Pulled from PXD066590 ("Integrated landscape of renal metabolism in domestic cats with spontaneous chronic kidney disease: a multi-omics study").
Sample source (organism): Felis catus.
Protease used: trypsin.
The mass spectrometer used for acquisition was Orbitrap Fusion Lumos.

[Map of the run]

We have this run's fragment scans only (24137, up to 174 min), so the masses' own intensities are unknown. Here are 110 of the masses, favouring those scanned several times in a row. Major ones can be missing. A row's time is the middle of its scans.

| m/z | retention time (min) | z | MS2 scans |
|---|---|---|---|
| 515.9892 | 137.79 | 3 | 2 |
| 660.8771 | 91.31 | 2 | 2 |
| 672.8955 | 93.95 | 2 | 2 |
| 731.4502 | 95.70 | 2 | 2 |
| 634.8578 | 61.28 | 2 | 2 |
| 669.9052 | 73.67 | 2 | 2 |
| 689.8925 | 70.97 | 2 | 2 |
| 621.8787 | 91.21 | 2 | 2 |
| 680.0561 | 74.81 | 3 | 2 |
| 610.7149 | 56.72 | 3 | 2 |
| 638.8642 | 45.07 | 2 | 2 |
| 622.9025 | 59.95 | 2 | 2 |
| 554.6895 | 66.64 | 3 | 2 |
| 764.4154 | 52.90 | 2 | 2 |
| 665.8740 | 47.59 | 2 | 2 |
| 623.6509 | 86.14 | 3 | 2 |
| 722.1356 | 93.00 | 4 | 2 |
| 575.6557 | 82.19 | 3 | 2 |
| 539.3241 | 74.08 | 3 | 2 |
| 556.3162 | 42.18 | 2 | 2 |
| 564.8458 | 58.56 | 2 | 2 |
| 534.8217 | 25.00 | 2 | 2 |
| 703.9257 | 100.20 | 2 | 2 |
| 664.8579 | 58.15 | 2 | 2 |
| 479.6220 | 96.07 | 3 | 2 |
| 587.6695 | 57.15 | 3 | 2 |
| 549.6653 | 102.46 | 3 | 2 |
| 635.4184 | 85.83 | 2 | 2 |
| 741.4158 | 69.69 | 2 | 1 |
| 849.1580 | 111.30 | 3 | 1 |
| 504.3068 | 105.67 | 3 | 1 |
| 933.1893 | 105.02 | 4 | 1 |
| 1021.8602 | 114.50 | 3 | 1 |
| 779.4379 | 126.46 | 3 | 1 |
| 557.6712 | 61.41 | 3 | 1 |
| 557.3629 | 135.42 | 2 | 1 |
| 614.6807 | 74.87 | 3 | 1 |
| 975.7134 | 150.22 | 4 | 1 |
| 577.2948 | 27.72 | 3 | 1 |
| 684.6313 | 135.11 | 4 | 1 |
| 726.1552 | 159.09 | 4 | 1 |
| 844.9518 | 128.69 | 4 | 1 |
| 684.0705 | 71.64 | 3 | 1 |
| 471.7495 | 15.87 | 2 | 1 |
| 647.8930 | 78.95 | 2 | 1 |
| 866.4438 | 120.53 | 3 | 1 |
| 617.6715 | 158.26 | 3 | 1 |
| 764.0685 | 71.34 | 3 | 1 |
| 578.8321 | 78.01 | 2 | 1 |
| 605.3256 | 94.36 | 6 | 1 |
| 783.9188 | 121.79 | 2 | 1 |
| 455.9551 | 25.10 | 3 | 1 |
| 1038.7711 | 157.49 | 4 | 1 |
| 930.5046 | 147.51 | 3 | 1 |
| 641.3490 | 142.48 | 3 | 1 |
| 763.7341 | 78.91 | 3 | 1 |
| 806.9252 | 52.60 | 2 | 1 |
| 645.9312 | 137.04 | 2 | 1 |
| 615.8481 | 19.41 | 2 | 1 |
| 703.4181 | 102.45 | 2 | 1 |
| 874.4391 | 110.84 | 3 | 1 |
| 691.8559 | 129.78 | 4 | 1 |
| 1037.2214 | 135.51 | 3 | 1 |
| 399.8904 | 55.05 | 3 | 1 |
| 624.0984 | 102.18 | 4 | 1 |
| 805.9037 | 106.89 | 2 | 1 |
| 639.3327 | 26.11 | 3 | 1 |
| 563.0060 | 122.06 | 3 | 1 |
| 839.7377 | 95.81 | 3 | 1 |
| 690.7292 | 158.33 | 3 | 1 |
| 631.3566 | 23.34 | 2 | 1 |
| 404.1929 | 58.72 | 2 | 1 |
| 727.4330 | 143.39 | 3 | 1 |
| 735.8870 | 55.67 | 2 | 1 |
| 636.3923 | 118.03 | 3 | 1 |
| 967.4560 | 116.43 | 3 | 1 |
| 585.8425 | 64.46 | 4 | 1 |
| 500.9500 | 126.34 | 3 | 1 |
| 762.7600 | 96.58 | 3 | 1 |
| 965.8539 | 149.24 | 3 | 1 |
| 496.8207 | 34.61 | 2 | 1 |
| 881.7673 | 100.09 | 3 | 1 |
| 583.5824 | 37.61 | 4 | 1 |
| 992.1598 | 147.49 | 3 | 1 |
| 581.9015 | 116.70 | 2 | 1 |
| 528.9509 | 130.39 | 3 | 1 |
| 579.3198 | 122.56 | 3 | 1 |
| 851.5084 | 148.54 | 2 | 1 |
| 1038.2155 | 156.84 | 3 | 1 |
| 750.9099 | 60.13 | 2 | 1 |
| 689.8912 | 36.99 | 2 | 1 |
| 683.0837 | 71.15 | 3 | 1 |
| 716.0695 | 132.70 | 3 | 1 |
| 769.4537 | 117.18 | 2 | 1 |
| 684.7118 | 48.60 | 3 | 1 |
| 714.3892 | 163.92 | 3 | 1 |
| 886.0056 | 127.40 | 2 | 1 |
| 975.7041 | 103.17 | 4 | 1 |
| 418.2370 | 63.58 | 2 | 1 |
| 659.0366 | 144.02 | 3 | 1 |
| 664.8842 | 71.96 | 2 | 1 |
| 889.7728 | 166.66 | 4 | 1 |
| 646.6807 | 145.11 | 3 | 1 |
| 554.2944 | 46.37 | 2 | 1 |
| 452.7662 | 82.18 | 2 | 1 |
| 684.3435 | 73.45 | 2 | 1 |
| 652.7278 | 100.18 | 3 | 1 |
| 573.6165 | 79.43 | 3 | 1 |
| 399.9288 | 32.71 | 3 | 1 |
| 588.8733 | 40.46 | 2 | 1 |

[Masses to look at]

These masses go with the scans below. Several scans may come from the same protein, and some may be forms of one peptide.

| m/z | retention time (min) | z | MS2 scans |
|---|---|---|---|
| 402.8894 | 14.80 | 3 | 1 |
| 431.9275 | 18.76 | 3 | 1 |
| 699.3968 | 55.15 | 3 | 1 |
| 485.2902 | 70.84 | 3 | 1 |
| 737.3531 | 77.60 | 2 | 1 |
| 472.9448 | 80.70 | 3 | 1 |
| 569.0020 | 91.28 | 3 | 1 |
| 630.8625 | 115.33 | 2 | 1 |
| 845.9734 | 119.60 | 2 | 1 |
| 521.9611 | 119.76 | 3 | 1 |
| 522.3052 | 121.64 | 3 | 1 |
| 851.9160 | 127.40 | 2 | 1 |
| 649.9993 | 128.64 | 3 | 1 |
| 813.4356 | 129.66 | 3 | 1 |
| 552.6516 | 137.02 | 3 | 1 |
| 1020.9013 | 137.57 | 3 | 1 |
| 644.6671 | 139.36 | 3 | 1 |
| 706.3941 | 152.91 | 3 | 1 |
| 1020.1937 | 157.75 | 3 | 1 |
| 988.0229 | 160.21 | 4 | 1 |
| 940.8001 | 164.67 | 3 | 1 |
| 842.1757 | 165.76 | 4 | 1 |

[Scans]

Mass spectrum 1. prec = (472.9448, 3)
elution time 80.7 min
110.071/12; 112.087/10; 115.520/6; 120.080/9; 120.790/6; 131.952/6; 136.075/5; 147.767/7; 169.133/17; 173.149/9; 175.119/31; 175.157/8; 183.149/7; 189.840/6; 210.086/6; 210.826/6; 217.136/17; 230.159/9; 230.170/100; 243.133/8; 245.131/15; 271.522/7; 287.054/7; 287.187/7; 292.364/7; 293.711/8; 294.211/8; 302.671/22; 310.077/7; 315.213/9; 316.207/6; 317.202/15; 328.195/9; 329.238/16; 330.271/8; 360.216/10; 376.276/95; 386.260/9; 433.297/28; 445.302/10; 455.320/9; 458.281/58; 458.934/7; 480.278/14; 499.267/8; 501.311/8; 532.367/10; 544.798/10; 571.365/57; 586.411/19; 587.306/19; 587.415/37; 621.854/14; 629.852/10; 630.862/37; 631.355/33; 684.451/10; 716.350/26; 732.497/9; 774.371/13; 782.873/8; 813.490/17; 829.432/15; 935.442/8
Top candidate: [TMT6plex]-VELLEC[Carbamidomethyl]IRR
Probability correct: 99%
Source protein: Branched-chain-amino-acid aminotransferase (BCAT2, A0ABI8AA92)
Peak assignments:
mz,ion
112.087,imm(R-NH3)
175.119,y1
230.170,tag ion
302.671,y4^2+
329.238,b1
458.281,b2
480.278,y7^2+
544.798,y8^2+
571.365,b3
587.306,y4-NH3
621.854,b8^2+
684.451,b4
716.350,y5-NH3
813.490,b5
829.432,y6-NH3

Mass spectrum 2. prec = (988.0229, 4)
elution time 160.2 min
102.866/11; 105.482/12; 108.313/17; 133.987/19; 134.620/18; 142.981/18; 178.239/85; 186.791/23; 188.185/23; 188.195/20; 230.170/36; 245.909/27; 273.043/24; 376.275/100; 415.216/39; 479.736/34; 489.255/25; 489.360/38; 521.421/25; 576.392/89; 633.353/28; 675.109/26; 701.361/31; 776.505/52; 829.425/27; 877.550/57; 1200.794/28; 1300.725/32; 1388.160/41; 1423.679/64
Top candidate: [TMT6plex]-DDLQQESTSTPSPSTAHVVETTAYALLTSLSLK[TMT6plex]
Probability correct: 90%
Source protein: Complement C5 (C5, A0ABI7X0N2)
Peak assignments:
mz,ion
230.170,tag ion
376.275,y1
489.360,y2
576.392,y3
701.361,b4
776.505,y5
829.425,b5
877.550,y6
1388.160,b24^2+
1423.679,b25^2+

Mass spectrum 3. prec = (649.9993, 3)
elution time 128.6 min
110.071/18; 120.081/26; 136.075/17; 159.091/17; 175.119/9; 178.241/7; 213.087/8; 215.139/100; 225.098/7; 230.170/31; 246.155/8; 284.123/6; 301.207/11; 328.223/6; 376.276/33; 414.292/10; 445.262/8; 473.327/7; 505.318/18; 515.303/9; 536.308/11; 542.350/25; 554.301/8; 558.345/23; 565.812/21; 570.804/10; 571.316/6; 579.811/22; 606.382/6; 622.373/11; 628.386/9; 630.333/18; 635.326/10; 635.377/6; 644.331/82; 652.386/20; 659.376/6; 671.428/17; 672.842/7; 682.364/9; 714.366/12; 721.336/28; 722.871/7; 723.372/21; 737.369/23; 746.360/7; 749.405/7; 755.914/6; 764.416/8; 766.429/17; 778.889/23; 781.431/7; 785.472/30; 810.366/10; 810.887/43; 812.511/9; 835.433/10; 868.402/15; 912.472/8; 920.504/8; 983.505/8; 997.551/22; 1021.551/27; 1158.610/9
Top candidate: [TMT6plex]-AIQYGTGTHEWM[Oxidation]LPV
Probability correct: 99%
Source protein: Branched-chain-amino-acid aminotransferase (BCAT2, A0ABI8AA92)
Peak assignments:
mz,ion
110.071,imm(H)
136.075,imm(Y)
159.091,imm(W)
215.139,y2
230.170,tag ion
301.207,b1
328.223,y3
414.292,b2
542.350,b3
570.804,b9-H2O^2+
579.811,b9^2+
635.326,b10-H2O^2+
644.331,b10^2+
737.369,b11^2+
810.887,b12^2+
920.504,b7
1021.551,b8
1158.610,b9
Further peaks fit a co-eluting peptide: [TMT6plex]-QSIINPDWNFEK[TMT6plex]/3 at m/z 650.36, with y1 376.276, b2 445.262, y2 505.318, b3 558.345, y3 652.386, b4 671.428, y4 766.429, b5 785.472, b7 997.551

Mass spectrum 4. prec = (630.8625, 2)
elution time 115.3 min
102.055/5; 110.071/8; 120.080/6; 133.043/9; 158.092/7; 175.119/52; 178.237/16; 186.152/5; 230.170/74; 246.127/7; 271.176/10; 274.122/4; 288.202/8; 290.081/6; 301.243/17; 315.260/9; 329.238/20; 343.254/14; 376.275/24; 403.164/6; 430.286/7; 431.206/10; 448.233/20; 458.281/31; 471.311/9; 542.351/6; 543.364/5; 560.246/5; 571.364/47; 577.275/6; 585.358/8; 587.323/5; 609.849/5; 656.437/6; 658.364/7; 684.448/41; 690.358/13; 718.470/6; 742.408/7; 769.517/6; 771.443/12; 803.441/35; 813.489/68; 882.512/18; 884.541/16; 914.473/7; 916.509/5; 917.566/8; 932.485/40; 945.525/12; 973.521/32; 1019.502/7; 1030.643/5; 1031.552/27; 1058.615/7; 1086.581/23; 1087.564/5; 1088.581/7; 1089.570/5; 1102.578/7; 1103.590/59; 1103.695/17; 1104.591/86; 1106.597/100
Compared with scan 1, this peptide measures about 156.10 Da lighter. Shared peaks include that scan's b1, b2, b3, b4, b5 and y1.
Top candidate: [TMT6plex]-VELLEC[Carbamidomethyl]IR
Probability correct: 99%
Source protein: Branched-chain-amino-acid aminotransferase (BCAT2, A0ABI8AA92)
Peak assignments:
mz,ion
102.055,imm(E)
133.043,imm(C(cam))
158.092,y1-NH3
175.119,y1
230.170,tag ion
246.127,internal C[Carbamidomethyl]I-CO
271.176,y2-NH3
274.122,internal C[Carbamidomethyl]I
288.202,y2
290.081,internal EC[Carbamidomethyl]
301.243,a1
329.238,b1
403.164,internal LEC[Carbamidomethyl]
430.286,a2
431.206,y3-NH3
448.233,y3
458.281,b2
543.364,a3
560.246,y4-NH3
571.364,b3
577.275,y4
684.448,b4
690.358,y5
803.441,y6
813.489,b5
914.473,y7-H2O
932.485,y7
945.525,a6
973.521,b6

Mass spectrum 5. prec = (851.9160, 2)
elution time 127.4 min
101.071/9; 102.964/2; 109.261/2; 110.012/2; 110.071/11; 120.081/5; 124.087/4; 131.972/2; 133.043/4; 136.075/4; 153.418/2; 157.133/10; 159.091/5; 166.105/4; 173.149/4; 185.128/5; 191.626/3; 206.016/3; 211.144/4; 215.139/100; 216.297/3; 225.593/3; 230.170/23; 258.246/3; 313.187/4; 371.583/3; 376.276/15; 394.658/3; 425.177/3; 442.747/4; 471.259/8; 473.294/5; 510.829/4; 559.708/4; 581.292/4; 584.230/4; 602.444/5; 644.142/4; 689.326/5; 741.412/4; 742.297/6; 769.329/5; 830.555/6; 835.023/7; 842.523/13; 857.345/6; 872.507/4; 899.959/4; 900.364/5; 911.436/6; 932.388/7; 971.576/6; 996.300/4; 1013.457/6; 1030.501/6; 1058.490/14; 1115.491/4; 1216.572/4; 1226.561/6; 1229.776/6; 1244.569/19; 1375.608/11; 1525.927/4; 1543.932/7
Top candidate: AIQYGTGTHEWMLPV
Probability correct: 99%
Source protein: Branched-chain-amino-acid aminotransferase (BCAT2, A0ABI8AA92)
Peak assignments:
mz,ion
101.071,imm(Q)
110.071,imm(H)
136.075,imm(Y)
157.133,a2
159.091,imm(W)
185.128,b2
211.144,internal LP
215.139,y2
313.187,b3
425.177,internal GTHE
584.230,internal HEWM
911.436,y7
1030.501,a10
1058.490,b10
1216.572,a11
1226.561,b11-H2O
1244.569,b11
1375.608,b12

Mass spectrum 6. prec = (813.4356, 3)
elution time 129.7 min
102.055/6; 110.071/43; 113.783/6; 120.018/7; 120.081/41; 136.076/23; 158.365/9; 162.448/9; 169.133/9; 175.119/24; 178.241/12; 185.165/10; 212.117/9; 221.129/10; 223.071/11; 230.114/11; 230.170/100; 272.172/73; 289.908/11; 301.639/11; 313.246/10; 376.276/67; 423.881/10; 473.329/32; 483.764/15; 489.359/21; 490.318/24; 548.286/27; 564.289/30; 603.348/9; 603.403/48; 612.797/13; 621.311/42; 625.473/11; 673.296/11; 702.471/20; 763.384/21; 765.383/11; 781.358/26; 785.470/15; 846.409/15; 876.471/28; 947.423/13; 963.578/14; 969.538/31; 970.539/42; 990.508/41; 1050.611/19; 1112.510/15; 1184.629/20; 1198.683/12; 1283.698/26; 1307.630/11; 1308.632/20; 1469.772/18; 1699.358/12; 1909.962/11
Top candidate: [TMT6plex]-EFEQLNHNFSNFVLNK[TMT6plex]
Probability correct: 99%
Source protein: Cytochrome P450 family 1 subfamily B member 1 (CYP1B1, A0ABI7XIB1)
Peak assignments:
mz,ion
102.055,imm(E)
110.071,imm(H)
120.081,imm(F)
230.170,tag ion
376.276,y1
490.318,y2
564.289,b7^2+
603.403,y3
612.797,b8-NH3^2+
621.311,b8^2+
702.471,y4
763.384,b4
876.471,b5
963.578,y6
990.508,b6
1050.611,y7

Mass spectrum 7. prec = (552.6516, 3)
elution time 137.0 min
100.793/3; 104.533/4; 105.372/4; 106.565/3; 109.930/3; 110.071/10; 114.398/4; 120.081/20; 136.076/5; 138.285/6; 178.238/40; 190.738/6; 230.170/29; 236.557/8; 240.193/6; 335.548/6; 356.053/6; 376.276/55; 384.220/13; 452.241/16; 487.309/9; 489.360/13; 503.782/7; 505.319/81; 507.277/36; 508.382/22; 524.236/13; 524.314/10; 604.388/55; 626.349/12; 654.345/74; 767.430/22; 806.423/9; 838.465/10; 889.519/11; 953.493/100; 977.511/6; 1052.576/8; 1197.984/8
Top candidate: [TMT6plex]-YNFIADVVEK[TMT6plex]
Probability correct: 99%
Source protein: PDZ domain-containing protein (HTRA2, A0ABI7YKA2)
Peak assignments:
mz,ion
120.081,imm(F)
136.076,imm(Y)
230.170,tag ion
376.276,y1
487.309,y2-H2O
505.319,y2
507.277,b2
604.388,y3
626.349,a3
654.345,b3
767.430,b4
838.465,b5
889.519,y6
953.493,b6

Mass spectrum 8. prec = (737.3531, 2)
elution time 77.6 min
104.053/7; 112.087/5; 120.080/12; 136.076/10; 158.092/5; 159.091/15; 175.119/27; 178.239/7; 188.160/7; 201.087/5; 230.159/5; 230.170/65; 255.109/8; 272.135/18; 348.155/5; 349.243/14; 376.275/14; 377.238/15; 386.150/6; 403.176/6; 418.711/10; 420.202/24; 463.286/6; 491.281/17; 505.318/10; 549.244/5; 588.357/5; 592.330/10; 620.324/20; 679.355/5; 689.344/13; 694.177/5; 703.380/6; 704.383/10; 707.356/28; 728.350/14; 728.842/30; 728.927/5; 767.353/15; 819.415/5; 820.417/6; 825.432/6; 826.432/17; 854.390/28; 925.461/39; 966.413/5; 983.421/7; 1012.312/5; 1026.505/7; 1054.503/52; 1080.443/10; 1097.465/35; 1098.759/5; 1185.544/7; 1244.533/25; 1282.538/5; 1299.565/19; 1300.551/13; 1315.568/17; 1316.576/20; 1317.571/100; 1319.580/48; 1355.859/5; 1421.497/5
Top candidate: [TMT6plex]-FNESFAEMNR
Probability correct: 99%
Source protein: Cytochrome c oxidase subunit 4 (COX4I1, A0ABI7WGZ5)
Peak assignments:
mz,ion
104.053,imm(M)
112.087,imm(R-NH3)
120.080,imm(F)
158.092,y1-NH3
175.119,y1
201.087,internal AE
230.170,tag ion
272.135,y2-NH3
348.155,internal FAE
349.243,a1
377.238,b1
403.176,y3-NH3
420.202,y3
463.286,a2
491.281,b2
549.244,y4
592.330,a3
620.324,b3
679.355,a4
689.344,b4-H2O
707.356,b4
728.350,precursor-H2O^2+
728.842,precursor-NH3^2+
767.353,y6
925.461,b6
983.421,y8
1026.505,a7
1054.503,b7
1080.443,y9-NH3
1097.465,y9
1185.544,b8

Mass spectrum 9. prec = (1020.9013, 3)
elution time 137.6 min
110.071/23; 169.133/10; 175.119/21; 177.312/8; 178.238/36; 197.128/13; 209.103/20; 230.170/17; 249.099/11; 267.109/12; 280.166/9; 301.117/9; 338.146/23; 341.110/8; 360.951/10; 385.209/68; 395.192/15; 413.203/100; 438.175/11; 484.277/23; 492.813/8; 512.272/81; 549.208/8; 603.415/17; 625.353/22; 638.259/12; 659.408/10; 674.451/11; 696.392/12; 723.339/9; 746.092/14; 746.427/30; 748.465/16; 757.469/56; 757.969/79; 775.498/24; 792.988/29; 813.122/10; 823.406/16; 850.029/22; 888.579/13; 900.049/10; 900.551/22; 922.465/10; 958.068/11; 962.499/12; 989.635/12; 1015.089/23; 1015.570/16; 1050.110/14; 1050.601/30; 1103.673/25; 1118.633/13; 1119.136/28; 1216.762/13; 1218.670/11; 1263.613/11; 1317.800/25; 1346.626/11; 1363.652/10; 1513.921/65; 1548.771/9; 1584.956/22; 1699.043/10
Top candidate: unknown

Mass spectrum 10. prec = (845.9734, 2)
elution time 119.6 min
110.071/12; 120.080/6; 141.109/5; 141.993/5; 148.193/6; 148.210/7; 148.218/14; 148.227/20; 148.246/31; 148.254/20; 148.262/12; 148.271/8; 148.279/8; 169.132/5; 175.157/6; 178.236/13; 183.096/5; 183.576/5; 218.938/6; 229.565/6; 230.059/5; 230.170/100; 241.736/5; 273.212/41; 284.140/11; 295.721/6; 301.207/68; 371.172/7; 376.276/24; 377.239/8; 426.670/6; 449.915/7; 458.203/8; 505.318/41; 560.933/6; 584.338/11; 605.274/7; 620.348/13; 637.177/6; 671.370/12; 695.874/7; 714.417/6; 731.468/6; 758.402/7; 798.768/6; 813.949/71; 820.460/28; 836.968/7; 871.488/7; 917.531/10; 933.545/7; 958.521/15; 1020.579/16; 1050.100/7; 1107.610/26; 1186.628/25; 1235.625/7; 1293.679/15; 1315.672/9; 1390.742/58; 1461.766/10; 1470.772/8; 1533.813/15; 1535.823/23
Top candidate: [TMT6plex]-APWSSLSIDEK[TMT6plex]
Probability correct: 99%
Source protein: Cytochrome c oxidase subunit 4 (COX4I1, A0ABI7WGZ5)
Peak assignments:
mz,ion
230.170,tag ion
273.212,a1
284.140,internal PW
301.207,b1
371.172,internal PWS
376.276,y1
458.203,internal PWSS
505.318,y2
584.338,b3
620.348,y3
671.370,b4
695.874,y10^2+
758.402,b5
820.460,y5
836.968,precursor-H2O^2+
871.488,b6
933.545,y6
958.521,b7
1020.579,y7
1107.610,y8
1186.628,b9
1293.679,y9
1315.672,b10
1390.742,y10

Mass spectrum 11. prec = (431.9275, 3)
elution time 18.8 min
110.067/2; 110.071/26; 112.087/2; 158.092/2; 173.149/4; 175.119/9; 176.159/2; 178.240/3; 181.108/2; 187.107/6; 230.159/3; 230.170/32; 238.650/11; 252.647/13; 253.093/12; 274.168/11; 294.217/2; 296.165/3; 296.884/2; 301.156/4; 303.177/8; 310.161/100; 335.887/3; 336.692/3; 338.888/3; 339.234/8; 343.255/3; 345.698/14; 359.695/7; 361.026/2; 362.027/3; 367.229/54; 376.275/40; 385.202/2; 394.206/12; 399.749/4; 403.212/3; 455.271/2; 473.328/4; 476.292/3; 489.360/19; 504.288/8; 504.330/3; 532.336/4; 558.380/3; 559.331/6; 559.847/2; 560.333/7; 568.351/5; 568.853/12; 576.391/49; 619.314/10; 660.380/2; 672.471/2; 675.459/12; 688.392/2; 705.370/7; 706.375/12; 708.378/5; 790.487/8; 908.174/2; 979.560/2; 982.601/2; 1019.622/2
Top candidate: [TMT6plex]-HHDVSIK[TMT6plex]
Probability correct: 99%
Source protein: Monocarboxylate transporter 2 (SLC16A7, A0ABI7XBV0)
Peak assignments:
mz,ion
110.071,imm(H)
187.107,internal VS
230.170,tag ion
252.647,b2^2+
253.093,internal HD
301.156,b3-H2O^2+
310.161,b3^2+
339.234,a1
359.695,b4^2+
367.229,b1
376.275,y1
394.206,b5-H2O^2+
403.212,b5^2+
455.271,y6-H2O^2+
476.292,a2
489.360,y2
504.288,b2
558.380,y3-H2O
576.391,y3
619.314,b3
675.459,y4
790.487,y5

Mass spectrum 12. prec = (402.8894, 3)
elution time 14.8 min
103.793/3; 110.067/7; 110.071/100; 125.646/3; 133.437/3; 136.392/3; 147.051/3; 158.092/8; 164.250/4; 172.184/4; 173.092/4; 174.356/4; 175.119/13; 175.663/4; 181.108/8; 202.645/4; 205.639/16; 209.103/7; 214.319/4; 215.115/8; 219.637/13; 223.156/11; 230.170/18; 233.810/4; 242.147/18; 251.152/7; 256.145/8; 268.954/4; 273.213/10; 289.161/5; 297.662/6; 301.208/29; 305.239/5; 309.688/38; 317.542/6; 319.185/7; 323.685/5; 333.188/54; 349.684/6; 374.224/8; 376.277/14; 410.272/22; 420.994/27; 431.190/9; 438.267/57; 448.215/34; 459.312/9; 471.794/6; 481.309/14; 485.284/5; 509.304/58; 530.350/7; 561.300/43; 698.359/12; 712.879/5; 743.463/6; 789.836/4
Top candidate: [TMT6plex]-AHAHLDTGR
Probability correct: 99%
Source protein: Glucosidase II alpha subunit (GANAB, A0ABI8ARR4)
Peak assignments:
mz,ion
110.071,imm(H)
158.092,y1-NH3
175.119,y1
181.108,internal HA-CO
209.103,internal HA
215.115,y2-NH3
219.637,b2^2+
223.156,internal HL-CO
230.170,tag ion
251.152,internal HL
273.213,a1
301.208,b1
323.685,b4^2+
333.188,y3
349.684,y6^2+
410.272,a2
431.190,y4-NH3
438.267,b2
448.215,y4
481.309,a3
509.304,b3
561.300,y5
698.359,y6

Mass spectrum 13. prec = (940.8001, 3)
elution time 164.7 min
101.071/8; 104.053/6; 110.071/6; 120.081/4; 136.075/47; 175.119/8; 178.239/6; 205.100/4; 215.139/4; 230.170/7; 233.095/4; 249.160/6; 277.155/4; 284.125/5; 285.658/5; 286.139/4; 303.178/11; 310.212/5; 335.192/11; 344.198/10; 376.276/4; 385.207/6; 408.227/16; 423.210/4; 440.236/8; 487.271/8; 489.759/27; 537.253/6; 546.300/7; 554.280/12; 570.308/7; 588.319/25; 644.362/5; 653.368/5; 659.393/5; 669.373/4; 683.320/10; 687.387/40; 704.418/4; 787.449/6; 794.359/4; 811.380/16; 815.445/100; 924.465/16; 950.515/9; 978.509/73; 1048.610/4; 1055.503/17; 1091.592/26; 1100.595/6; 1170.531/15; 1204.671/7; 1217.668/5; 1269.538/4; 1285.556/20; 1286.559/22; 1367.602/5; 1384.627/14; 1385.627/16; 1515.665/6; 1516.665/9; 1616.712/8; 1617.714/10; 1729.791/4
Top candidate: [TMT6plex]-EQTVQYILTMVDDMLQENHQR
Probability correct: 99%
Source protein: V-type proton ATPase subunit H (ATP6V1H, A0ABI7XEG8)
Peak assignments:
mz,ion
101.071,imm(Q)
104.053,imm(M)
110.071,imm(H)
136.075,imm(Y)
175.119,y1
205.100,internal TM-CO
215.139,internal LT
230.170,tag ion
233.095,internal TM
249.160,internal YI-CO
277.155,internal YI
303.178,y2
423.210,y3-NH3
440.236,y3
487.271,b2
537.253,y4-NH3
554.280,y4
570.308,b3-H2O
588.319,b3
659.393,a4
669.373,b4-H2O
683.320,y5
687.387,b4
787.449,a5
794.359,y6-NH3
811.380,y6
815.445,b5
924.465,y7
950.515,a6
978.509,b6
1055.503,y8
1091.592,b7
1170.531,y9
1204.671,b8
1285.556,y10
1286.559,y10 13C
1367.602,y11-NH3
1384.627,y11
1385.627,y11 13C
1515.665,y12
1516.665,y12 13C
1616.712,y13
1617.714,y13 13C
1729.791,y14

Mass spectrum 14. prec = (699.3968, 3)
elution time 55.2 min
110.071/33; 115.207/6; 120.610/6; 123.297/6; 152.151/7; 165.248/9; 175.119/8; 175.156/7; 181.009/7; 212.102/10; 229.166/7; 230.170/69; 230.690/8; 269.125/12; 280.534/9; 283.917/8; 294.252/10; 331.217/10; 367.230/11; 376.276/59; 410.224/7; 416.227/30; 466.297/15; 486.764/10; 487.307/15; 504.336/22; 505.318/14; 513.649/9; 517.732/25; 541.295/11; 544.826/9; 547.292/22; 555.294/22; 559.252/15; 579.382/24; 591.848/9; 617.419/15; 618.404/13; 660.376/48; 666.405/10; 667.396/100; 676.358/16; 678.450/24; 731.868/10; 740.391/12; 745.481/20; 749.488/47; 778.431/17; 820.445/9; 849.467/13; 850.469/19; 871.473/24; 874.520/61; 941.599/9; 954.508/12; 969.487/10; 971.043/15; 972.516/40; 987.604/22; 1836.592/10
Top candidate: [TMT6plex]-STELPNTHIEQIQK[TMT6plex]
Probability correct: 98%
Source protein: RING-type domain-containing protein (SCAF11, A0ABI8AL76)
Peak assignments:
mz,ion
110.071,imm(H)
230.170,tag ion
376.276,y1
487.307,y2-NH3
504.336,y2
547.292,b3
555.294,b8^2+
617.419,y3
660.376,b4
676.358,b10^2+
731.868,b11-NH3^2+
740.391,b11^2+
745.481,y4
871.473,b6
874.520,y5
954.508,b7-H2O
972.516,b7
987.604,y6
Further peaks fit a co-eluting peptide: [TMT6plex]-HVLVAPGNAGTAC[Carbamidomethyl]LEK[TMT6plex]/3 at m/z 699.06, with b2 466.297, y2 505.318, b3 579.382, y3 618.404, b4 678.450, b5 749.488, y4 778.431, y5 849.467

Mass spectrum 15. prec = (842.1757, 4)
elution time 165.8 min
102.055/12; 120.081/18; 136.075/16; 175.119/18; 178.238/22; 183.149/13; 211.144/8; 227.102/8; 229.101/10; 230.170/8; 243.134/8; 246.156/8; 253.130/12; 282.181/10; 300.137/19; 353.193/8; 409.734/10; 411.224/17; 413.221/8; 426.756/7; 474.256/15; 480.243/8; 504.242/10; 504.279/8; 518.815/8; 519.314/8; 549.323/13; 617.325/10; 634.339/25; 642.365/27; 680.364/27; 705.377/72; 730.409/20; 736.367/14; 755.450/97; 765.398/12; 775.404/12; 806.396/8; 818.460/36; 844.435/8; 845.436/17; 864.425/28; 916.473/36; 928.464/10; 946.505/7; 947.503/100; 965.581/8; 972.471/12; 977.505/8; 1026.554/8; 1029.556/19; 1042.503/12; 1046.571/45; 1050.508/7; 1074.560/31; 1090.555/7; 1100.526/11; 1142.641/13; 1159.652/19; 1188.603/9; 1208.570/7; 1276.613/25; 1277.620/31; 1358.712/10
Top candidate: [TMT6plex]-AFADALEVIPMALAENSGM[Oxidation]NPIQTMTEVR via the M+1 peak
Probability correct: 60%
Also possible: [TMT6plex]-AFADALEVIPM[Oxidation]ALAENSGMNPIQTMTEVR via the M+1 peak [35%]
The site of the modification is ambiguous.
Source protein: T-complex protein 1 subunit epsilon (CCT5, A0ABI7YZ56)
Peak assignments (top candidate):
mz,ion
102.055,imm(E)
120.081,imm(F)
175.119,y1
230.170,tag ion
300.137,internal PMA
413.221,internal IPMA
504.279,y4
519.314,b3
634.339,b4
705.377,b5
736.367,y6
818.460,b6
864.425,y7
947.503,b7
977.505,y8
1046.571,b8
1074.560,y9
1159.652,b9
1188.603,y10

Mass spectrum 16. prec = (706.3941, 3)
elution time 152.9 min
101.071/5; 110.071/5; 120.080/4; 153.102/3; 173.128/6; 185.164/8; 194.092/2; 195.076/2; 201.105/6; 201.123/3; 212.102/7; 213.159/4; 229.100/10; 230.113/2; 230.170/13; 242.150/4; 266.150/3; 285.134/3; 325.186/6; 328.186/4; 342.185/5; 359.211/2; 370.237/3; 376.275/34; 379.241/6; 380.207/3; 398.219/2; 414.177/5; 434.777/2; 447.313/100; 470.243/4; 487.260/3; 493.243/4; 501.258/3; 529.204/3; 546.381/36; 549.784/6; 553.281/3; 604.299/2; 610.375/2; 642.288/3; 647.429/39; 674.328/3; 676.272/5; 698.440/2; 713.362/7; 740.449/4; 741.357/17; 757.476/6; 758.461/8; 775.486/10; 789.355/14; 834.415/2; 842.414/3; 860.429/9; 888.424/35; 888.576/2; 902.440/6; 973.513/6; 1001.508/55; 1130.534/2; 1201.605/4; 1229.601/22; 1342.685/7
Top candidate: VLDFEHFLPMLQTVAK[TMT6plex]
Probability correct: 99%
Source protein: EF-hand domain-containing protein (MYL6B, A0ABI7ZTH9)
Peak assignments:
mz,ion
101.071,imm(Q)
110.071,imm(H)
120.080,imm(F)
173.128,internal TV-CO
185.164,a2
201.105,internal PM-CO
201.123,internal TV
212.102,internal QT-H2O
213.159,b2
229.100,internal PM
230.113,internal QT
230.170,tag ion
242.150,internal LQ
285.134,internal HF
328.186,b3
342.185,internal LPM
376.275,y1
379.241,y5-H2O^2+
398.219,internal HFL
414.177,internal FEH
447.313,y2
470.243,internal PMLQ
501.258,b8^2+
529.204,internal DFEH
546.381,y3
549.784,b9^2+
604.299,b5
647.429,y4
713.362,a6
741.357,b6
757.476,y5-H2O
758.461,y5-NH3
775.486,y5
860.429,a7
888.424,b7
888.576,y6
973.513,a8
1001.508,b8
1201.605,a10
1229.601,b10
1342.685,b11

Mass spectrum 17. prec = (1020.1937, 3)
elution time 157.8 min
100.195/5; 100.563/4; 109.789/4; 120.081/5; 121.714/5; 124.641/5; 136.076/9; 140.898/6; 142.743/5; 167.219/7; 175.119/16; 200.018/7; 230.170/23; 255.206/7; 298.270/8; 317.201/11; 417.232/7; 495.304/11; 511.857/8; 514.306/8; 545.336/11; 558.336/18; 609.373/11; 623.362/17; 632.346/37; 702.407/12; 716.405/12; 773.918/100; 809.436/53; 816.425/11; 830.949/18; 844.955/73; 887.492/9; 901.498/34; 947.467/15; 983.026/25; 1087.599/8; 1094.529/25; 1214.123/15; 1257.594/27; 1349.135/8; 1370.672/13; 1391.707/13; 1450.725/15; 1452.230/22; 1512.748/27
Top candidate: [TMT6plex]-SISDK[TMT6plex]QQWDAAIYFMEEALQAR
Probability correct: 99%
Source protein: Dynamin-like GTPase OPA1, mitochondrial (OPA1, A0ABI7ZJL2)
Peak assignments:
mz,ion
120.081,imm(F)
136.076,imm(Y)
175.119,y1
230.170,tag ion
317.201,b1
495.304,b5^2+
558.336,y5
623.362,b7^2+
632.346,b4
716.405,b8^2+
773.918,b9^2+
809.436,b10^2+
816.425,y7
844.955,b11^2+
901.498,b12^2+
947.467,y8
983.026,b13^2+
1094.529,y9
1214.123,y18^2+
1257.594,y10
1370.672,y11
1512.748,y13

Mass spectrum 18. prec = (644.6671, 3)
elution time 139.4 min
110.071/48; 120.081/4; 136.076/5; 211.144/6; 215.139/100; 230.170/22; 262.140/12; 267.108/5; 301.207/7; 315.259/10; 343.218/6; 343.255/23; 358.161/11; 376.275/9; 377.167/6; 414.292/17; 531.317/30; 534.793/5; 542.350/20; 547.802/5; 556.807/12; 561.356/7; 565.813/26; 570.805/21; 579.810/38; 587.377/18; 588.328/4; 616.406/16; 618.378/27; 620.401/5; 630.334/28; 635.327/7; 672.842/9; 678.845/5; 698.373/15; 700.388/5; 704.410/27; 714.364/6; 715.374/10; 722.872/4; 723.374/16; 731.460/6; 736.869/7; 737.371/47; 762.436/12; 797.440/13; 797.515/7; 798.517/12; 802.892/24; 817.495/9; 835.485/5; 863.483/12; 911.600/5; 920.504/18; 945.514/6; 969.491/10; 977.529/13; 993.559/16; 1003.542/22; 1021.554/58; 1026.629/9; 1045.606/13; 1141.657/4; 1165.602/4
Compared with scan 5, this peptide measures about 229.16 Da heavier. Recurring here: scan 5's y2. Shifted by that mass: that scan's b2 to 414.292, b3 to 542.350.
Top candidate: [TMT6plex]-AIQYGTGTHEWMLPV
Probability correct: 99%
Source protein: Branched-chain-amino-acid aminotransferase (BCAT2, A0ABI8AA92)
Peak assignments:
mz,ion
110.071,imm(H)
136.076,imm(Y)
211.144,internal LP
215.139,y2
230.170,tag ion
267.108,internal HE
301.207,b1
414.292,b2
542.350,b3
570.805,b9-H2O^2+
579.810,b9^2+
635.327,b10-H2O^2+
737.371,b11^2+
762.436,b5
802.892,b12^2+
835.485,a6
863.483,b6
920.504,b7
993.559,a8
1003.542,b8-H2O
1021.554,b8

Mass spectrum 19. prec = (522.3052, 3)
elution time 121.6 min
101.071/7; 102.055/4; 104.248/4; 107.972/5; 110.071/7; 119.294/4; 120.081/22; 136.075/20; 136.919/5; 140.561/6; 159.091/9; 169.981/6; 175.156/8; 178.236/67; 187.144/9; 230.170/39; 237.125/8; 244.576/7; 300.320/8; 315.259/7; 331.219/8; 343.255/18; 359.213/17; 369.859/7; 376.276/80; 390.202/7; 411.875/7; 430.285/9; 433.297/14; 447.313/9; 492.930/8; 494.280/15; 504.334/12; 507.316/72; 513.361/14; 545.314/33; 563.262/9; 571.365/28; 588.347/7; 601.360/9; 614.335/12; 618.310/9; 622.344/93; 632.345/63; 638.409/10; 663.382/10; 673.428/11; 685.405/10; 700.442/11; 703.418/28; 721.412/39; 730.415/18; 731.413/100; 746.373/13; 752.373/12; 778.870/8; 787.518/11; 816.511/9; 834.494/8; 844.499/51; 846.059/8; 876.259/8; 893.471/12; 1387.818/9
Top candidate: [TMT6plex]-ISDSVLVDMK[TMT6plex]
Probability correct: 99%
Source protein: T-complex protein 1 subunit epsilon (CCT5, A0ABI7YZ56)
Peak assignments:
mz,ion
230.170,tag ion
315.259,a1
343.255,b1
376.276,y1
430.285,b2
507.316,y2
545.314,b3
614.335,b4-H2O
622.344,y3
632.345,b4
703.418,a5
721.412,y4
731.413,b5
834.494,y5
844.499,b6

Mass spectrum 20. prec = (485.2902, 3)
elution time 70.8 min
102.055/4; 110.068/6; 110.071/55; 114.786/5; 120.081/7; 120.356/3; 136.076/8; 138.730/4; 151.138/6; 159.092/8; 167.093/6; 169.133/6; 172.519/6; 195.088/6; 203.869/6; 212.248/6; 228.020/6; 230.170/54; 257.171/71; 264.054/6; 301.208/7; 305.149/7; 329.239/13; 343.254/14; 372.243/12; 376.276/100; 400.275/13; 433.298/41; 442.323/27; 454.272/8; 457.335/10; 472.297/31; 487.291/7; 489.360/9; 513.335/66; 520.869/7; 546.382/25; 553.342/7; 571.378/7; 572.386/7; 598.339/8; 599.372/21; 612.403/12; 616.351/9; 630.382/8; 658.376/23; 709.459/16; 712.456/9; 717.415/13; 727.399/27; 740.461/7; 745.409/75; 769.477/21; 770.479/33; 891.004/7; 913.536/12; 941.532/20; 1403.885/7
Top candidate: [TMT6plex]-LEWSPVHK[TMT6plex]
Probability correct: 99%
Source protein: V-type proton ATPase subunit H (ATP6V1H, A0ABI7XEG8)
Peak assignments:
mz,ion
102.055,imm(E)
110.071,imm(H)
159.092,imm(W)
230.170,tag ion
257.171,y2^2+
343.254,b1
376.276,y1
472.297,b2
513.335,y2
612.403,y3
630.382,a3
658.376,b3
709.459,y4
717.415,a4
727.399,b4-H2O
745.409,b4
913.536,a6
941.532,b6

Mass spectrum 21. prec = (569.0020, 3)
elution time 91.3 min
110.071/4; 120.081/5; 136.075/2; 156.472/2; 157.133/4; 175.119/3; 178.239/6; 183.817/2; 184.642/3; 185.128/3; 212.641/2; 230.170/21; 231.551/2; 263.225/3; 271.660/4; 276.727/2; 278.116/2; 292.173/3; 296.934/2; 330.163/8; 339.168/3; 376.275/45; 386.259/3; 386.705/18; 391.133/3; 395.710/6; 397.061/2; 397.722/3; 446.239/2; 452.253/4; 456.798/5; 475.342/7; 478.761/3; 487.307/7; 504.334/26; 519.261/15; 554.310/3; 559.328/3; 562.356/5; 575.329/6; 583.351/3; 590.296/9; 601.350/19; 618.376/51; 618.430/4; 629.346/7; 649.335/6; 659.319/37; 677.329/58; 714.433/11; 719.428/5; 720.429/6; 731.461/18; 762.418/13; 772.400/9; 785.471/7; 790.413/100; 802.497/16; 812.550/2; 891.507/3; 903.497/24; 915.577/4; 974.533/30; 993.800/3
Top candidate: [TMT6plex]-SSDASLLALNQK[TMT6plex]
Probability correct: 99%
Source protein: Plasmalemma vesicle associated protein (PLVAP, A0ABI8A7S7)
Peak assignments:
mz,ion
157.133,internal LA-CO
185.128,internal LA
230.170,tag ion
376.275,y1
487.307,y2-NH3
504.334,y2
519.261,b3
590.296,b4
601.350,y3-NH3
618.376,y3
649.335,a5
659.319,b5-H2O
677.329,b5
714.433,y4-NH3
731.461,y4
762.418,a6
772.400,b6-H2O
785.471,y5-NH3
790.413,b6
802.497,y5
903.497,b7
915.577,y6
974.533,b8

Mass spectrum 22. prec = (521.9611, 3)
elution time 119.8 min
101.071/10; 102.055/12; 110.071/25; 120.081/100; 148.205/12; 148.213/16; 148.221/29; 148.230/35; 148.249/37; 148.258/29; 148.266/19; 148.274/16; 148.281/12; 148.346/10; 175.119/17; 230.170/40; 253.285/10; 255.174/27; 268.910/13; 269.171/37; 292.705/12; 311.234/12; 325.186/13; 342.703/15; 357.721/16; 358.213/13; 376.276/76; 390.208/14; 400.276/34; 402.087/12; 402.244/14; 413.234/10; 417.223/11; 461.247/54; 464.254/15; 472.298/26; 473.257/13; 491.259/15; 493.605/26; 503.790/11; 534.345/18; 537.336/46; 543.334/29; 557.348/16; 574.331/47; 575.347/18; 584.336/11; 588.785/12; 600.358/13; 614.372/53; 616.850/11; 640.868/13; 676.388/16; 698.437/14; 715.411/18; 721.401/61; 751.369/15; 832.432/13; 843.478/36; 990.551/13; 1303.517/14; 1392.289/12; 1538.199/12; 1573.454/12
Top candidate: [TMT6plex]-LEAATQFLASQR
Probability correct: 99%
Source protein: Protoporphyrinogen oxidase (PPOX, A0ABI7Y4G5)
Peak assignments:
mz,ion
101.071,imm(Q)
102.055,imm(E)
120.081,imm(F)
175.119,y1
230.170,tag ion
390.208,y3
461.247,y4
472.298,b2
543.334,b3
574.331,y5
614.372,b4
721.401,y6
832.432,y7-NH3
843.478,b6
990.551,b7

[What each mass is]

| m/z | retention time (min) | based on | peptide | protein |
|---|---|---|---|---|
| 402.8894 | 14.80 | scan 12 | [TMT6plex]-AHAHLDTGR | GANAB |
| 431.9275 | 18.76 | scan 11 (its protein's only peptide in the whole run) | [TMT6plex]-HHDVSIK[TMT6plex] | SLC16A7 (rests on one peptide) |
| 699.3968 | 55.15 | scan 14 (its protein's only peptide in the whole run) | [TMT6plex]-STELPNTHIEQIQK[TMT6plex] | SCAF11 (rests on one peptide) |
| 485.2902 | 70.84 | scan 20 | [TMT6plex]-LEWSPVHK[TMT6plex] | ATP6V1H |
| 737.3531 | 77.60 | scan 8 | [TMT6plex]-FNESFAEMNR | COX4I1 |
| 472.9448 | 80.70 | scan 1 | [TMT6plex]-VELLEC[Carbamidomethyl]IRR | BCAT2 |
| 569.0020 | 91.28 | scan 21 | [TMT6plex]-SSDASLLALNQK[TMT6plex] | PLVAP |
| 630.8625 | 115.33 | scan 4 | [TMT6plex]-VELLEC[Carbamidomethyl]IR | BCAT2 |
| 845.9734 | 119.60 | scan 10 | [TMT6plex]-APWSSLSIDEK[TMT6plex] | COX4I1 |
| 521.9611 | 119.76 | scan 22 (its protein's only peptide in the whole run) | [TMT6plex]-LEAATQFLASQR | PPOX (rests on one peptide) |
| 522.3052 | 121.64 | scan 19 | [TMT6plex]-ISDSVLVDMK[TMT6plex] | CCT5 |
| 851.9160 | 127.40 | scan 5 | AIQYGTGTHEWMLPV | BCAT2 |
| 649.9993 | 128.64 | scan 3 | [TMT6plex]-AIQYGTGTHEWM[Oxidation]LPV | BCAT2 |
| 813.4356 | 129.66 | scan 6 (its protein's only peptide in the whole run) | [TMT6plex]-EFEQLNHNFSNFVLNK[TMT6plex] | CYP1B1 (rests on one peptide) |
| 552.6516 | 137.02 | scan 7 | [TMT6plex]-YNFIADVVEK[TMT6plex] | HTRA2 |
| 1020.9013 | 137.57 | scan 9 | unknown | - |
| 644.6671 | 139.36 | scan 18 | [TMT6plex]-AIQYGTGTHEWMLPV | BCAT2 |
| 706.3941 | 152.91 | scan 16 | VLDFEHFLPMLQTVAK[TMT6plex] | MYL6B |
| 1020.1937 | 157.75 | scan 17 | [TMT6plex]-SISDK[TMT6plex]QQWDAAIYFMEEALQAR | OPA1 |
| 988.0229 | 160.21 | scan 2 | [TMT6plex]-DDLQQESTSTPSPSTAHVVETTAYALLTSLSLK[TMT6plex] | Complement C5 (A0ABI7X0N2) |
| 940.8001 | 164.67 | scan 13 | [TMT6plex]-EQTVQYILTMVDDMLQENHQR | ATP6V1H |
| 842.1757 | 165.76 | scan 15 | [TMT6plex]-AFADALEVIPMALAENSGM[Oxidation]NPIQTMTEVR via the M+1 peak (site uncertain) | CCT5 |

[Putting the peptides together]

- Scans 1, 3, 4, 5 and 18: 3 peptides of Branched-chain-amino-acid aminotransferase (BCAT2, A0ABI8AA92). These scans cover residues 162-170 and 398-412 of its 412 residues.
- Scans 8 and 10: 2 peptides of Cytochrome c oxidase subunit 4 (COX4I1, A0ABI7WGZ5). These scans cover residues 77-87 and 95-104 of its 178 residues.
- Scans 13 and 20: 2 peptides of V-type proton ATPase subunit H (ATP6V1H, A0ABI7XEG8). These scans cover residues 87-107 and 364-371 of its 483 residues.
- Scans 15 and 19: 2 peptides of T-complex protein 1 subunit epsilon (CCT5, A0ABI7YZ56). These scans cover residues 151-160 and 450-478 of its 541 residues.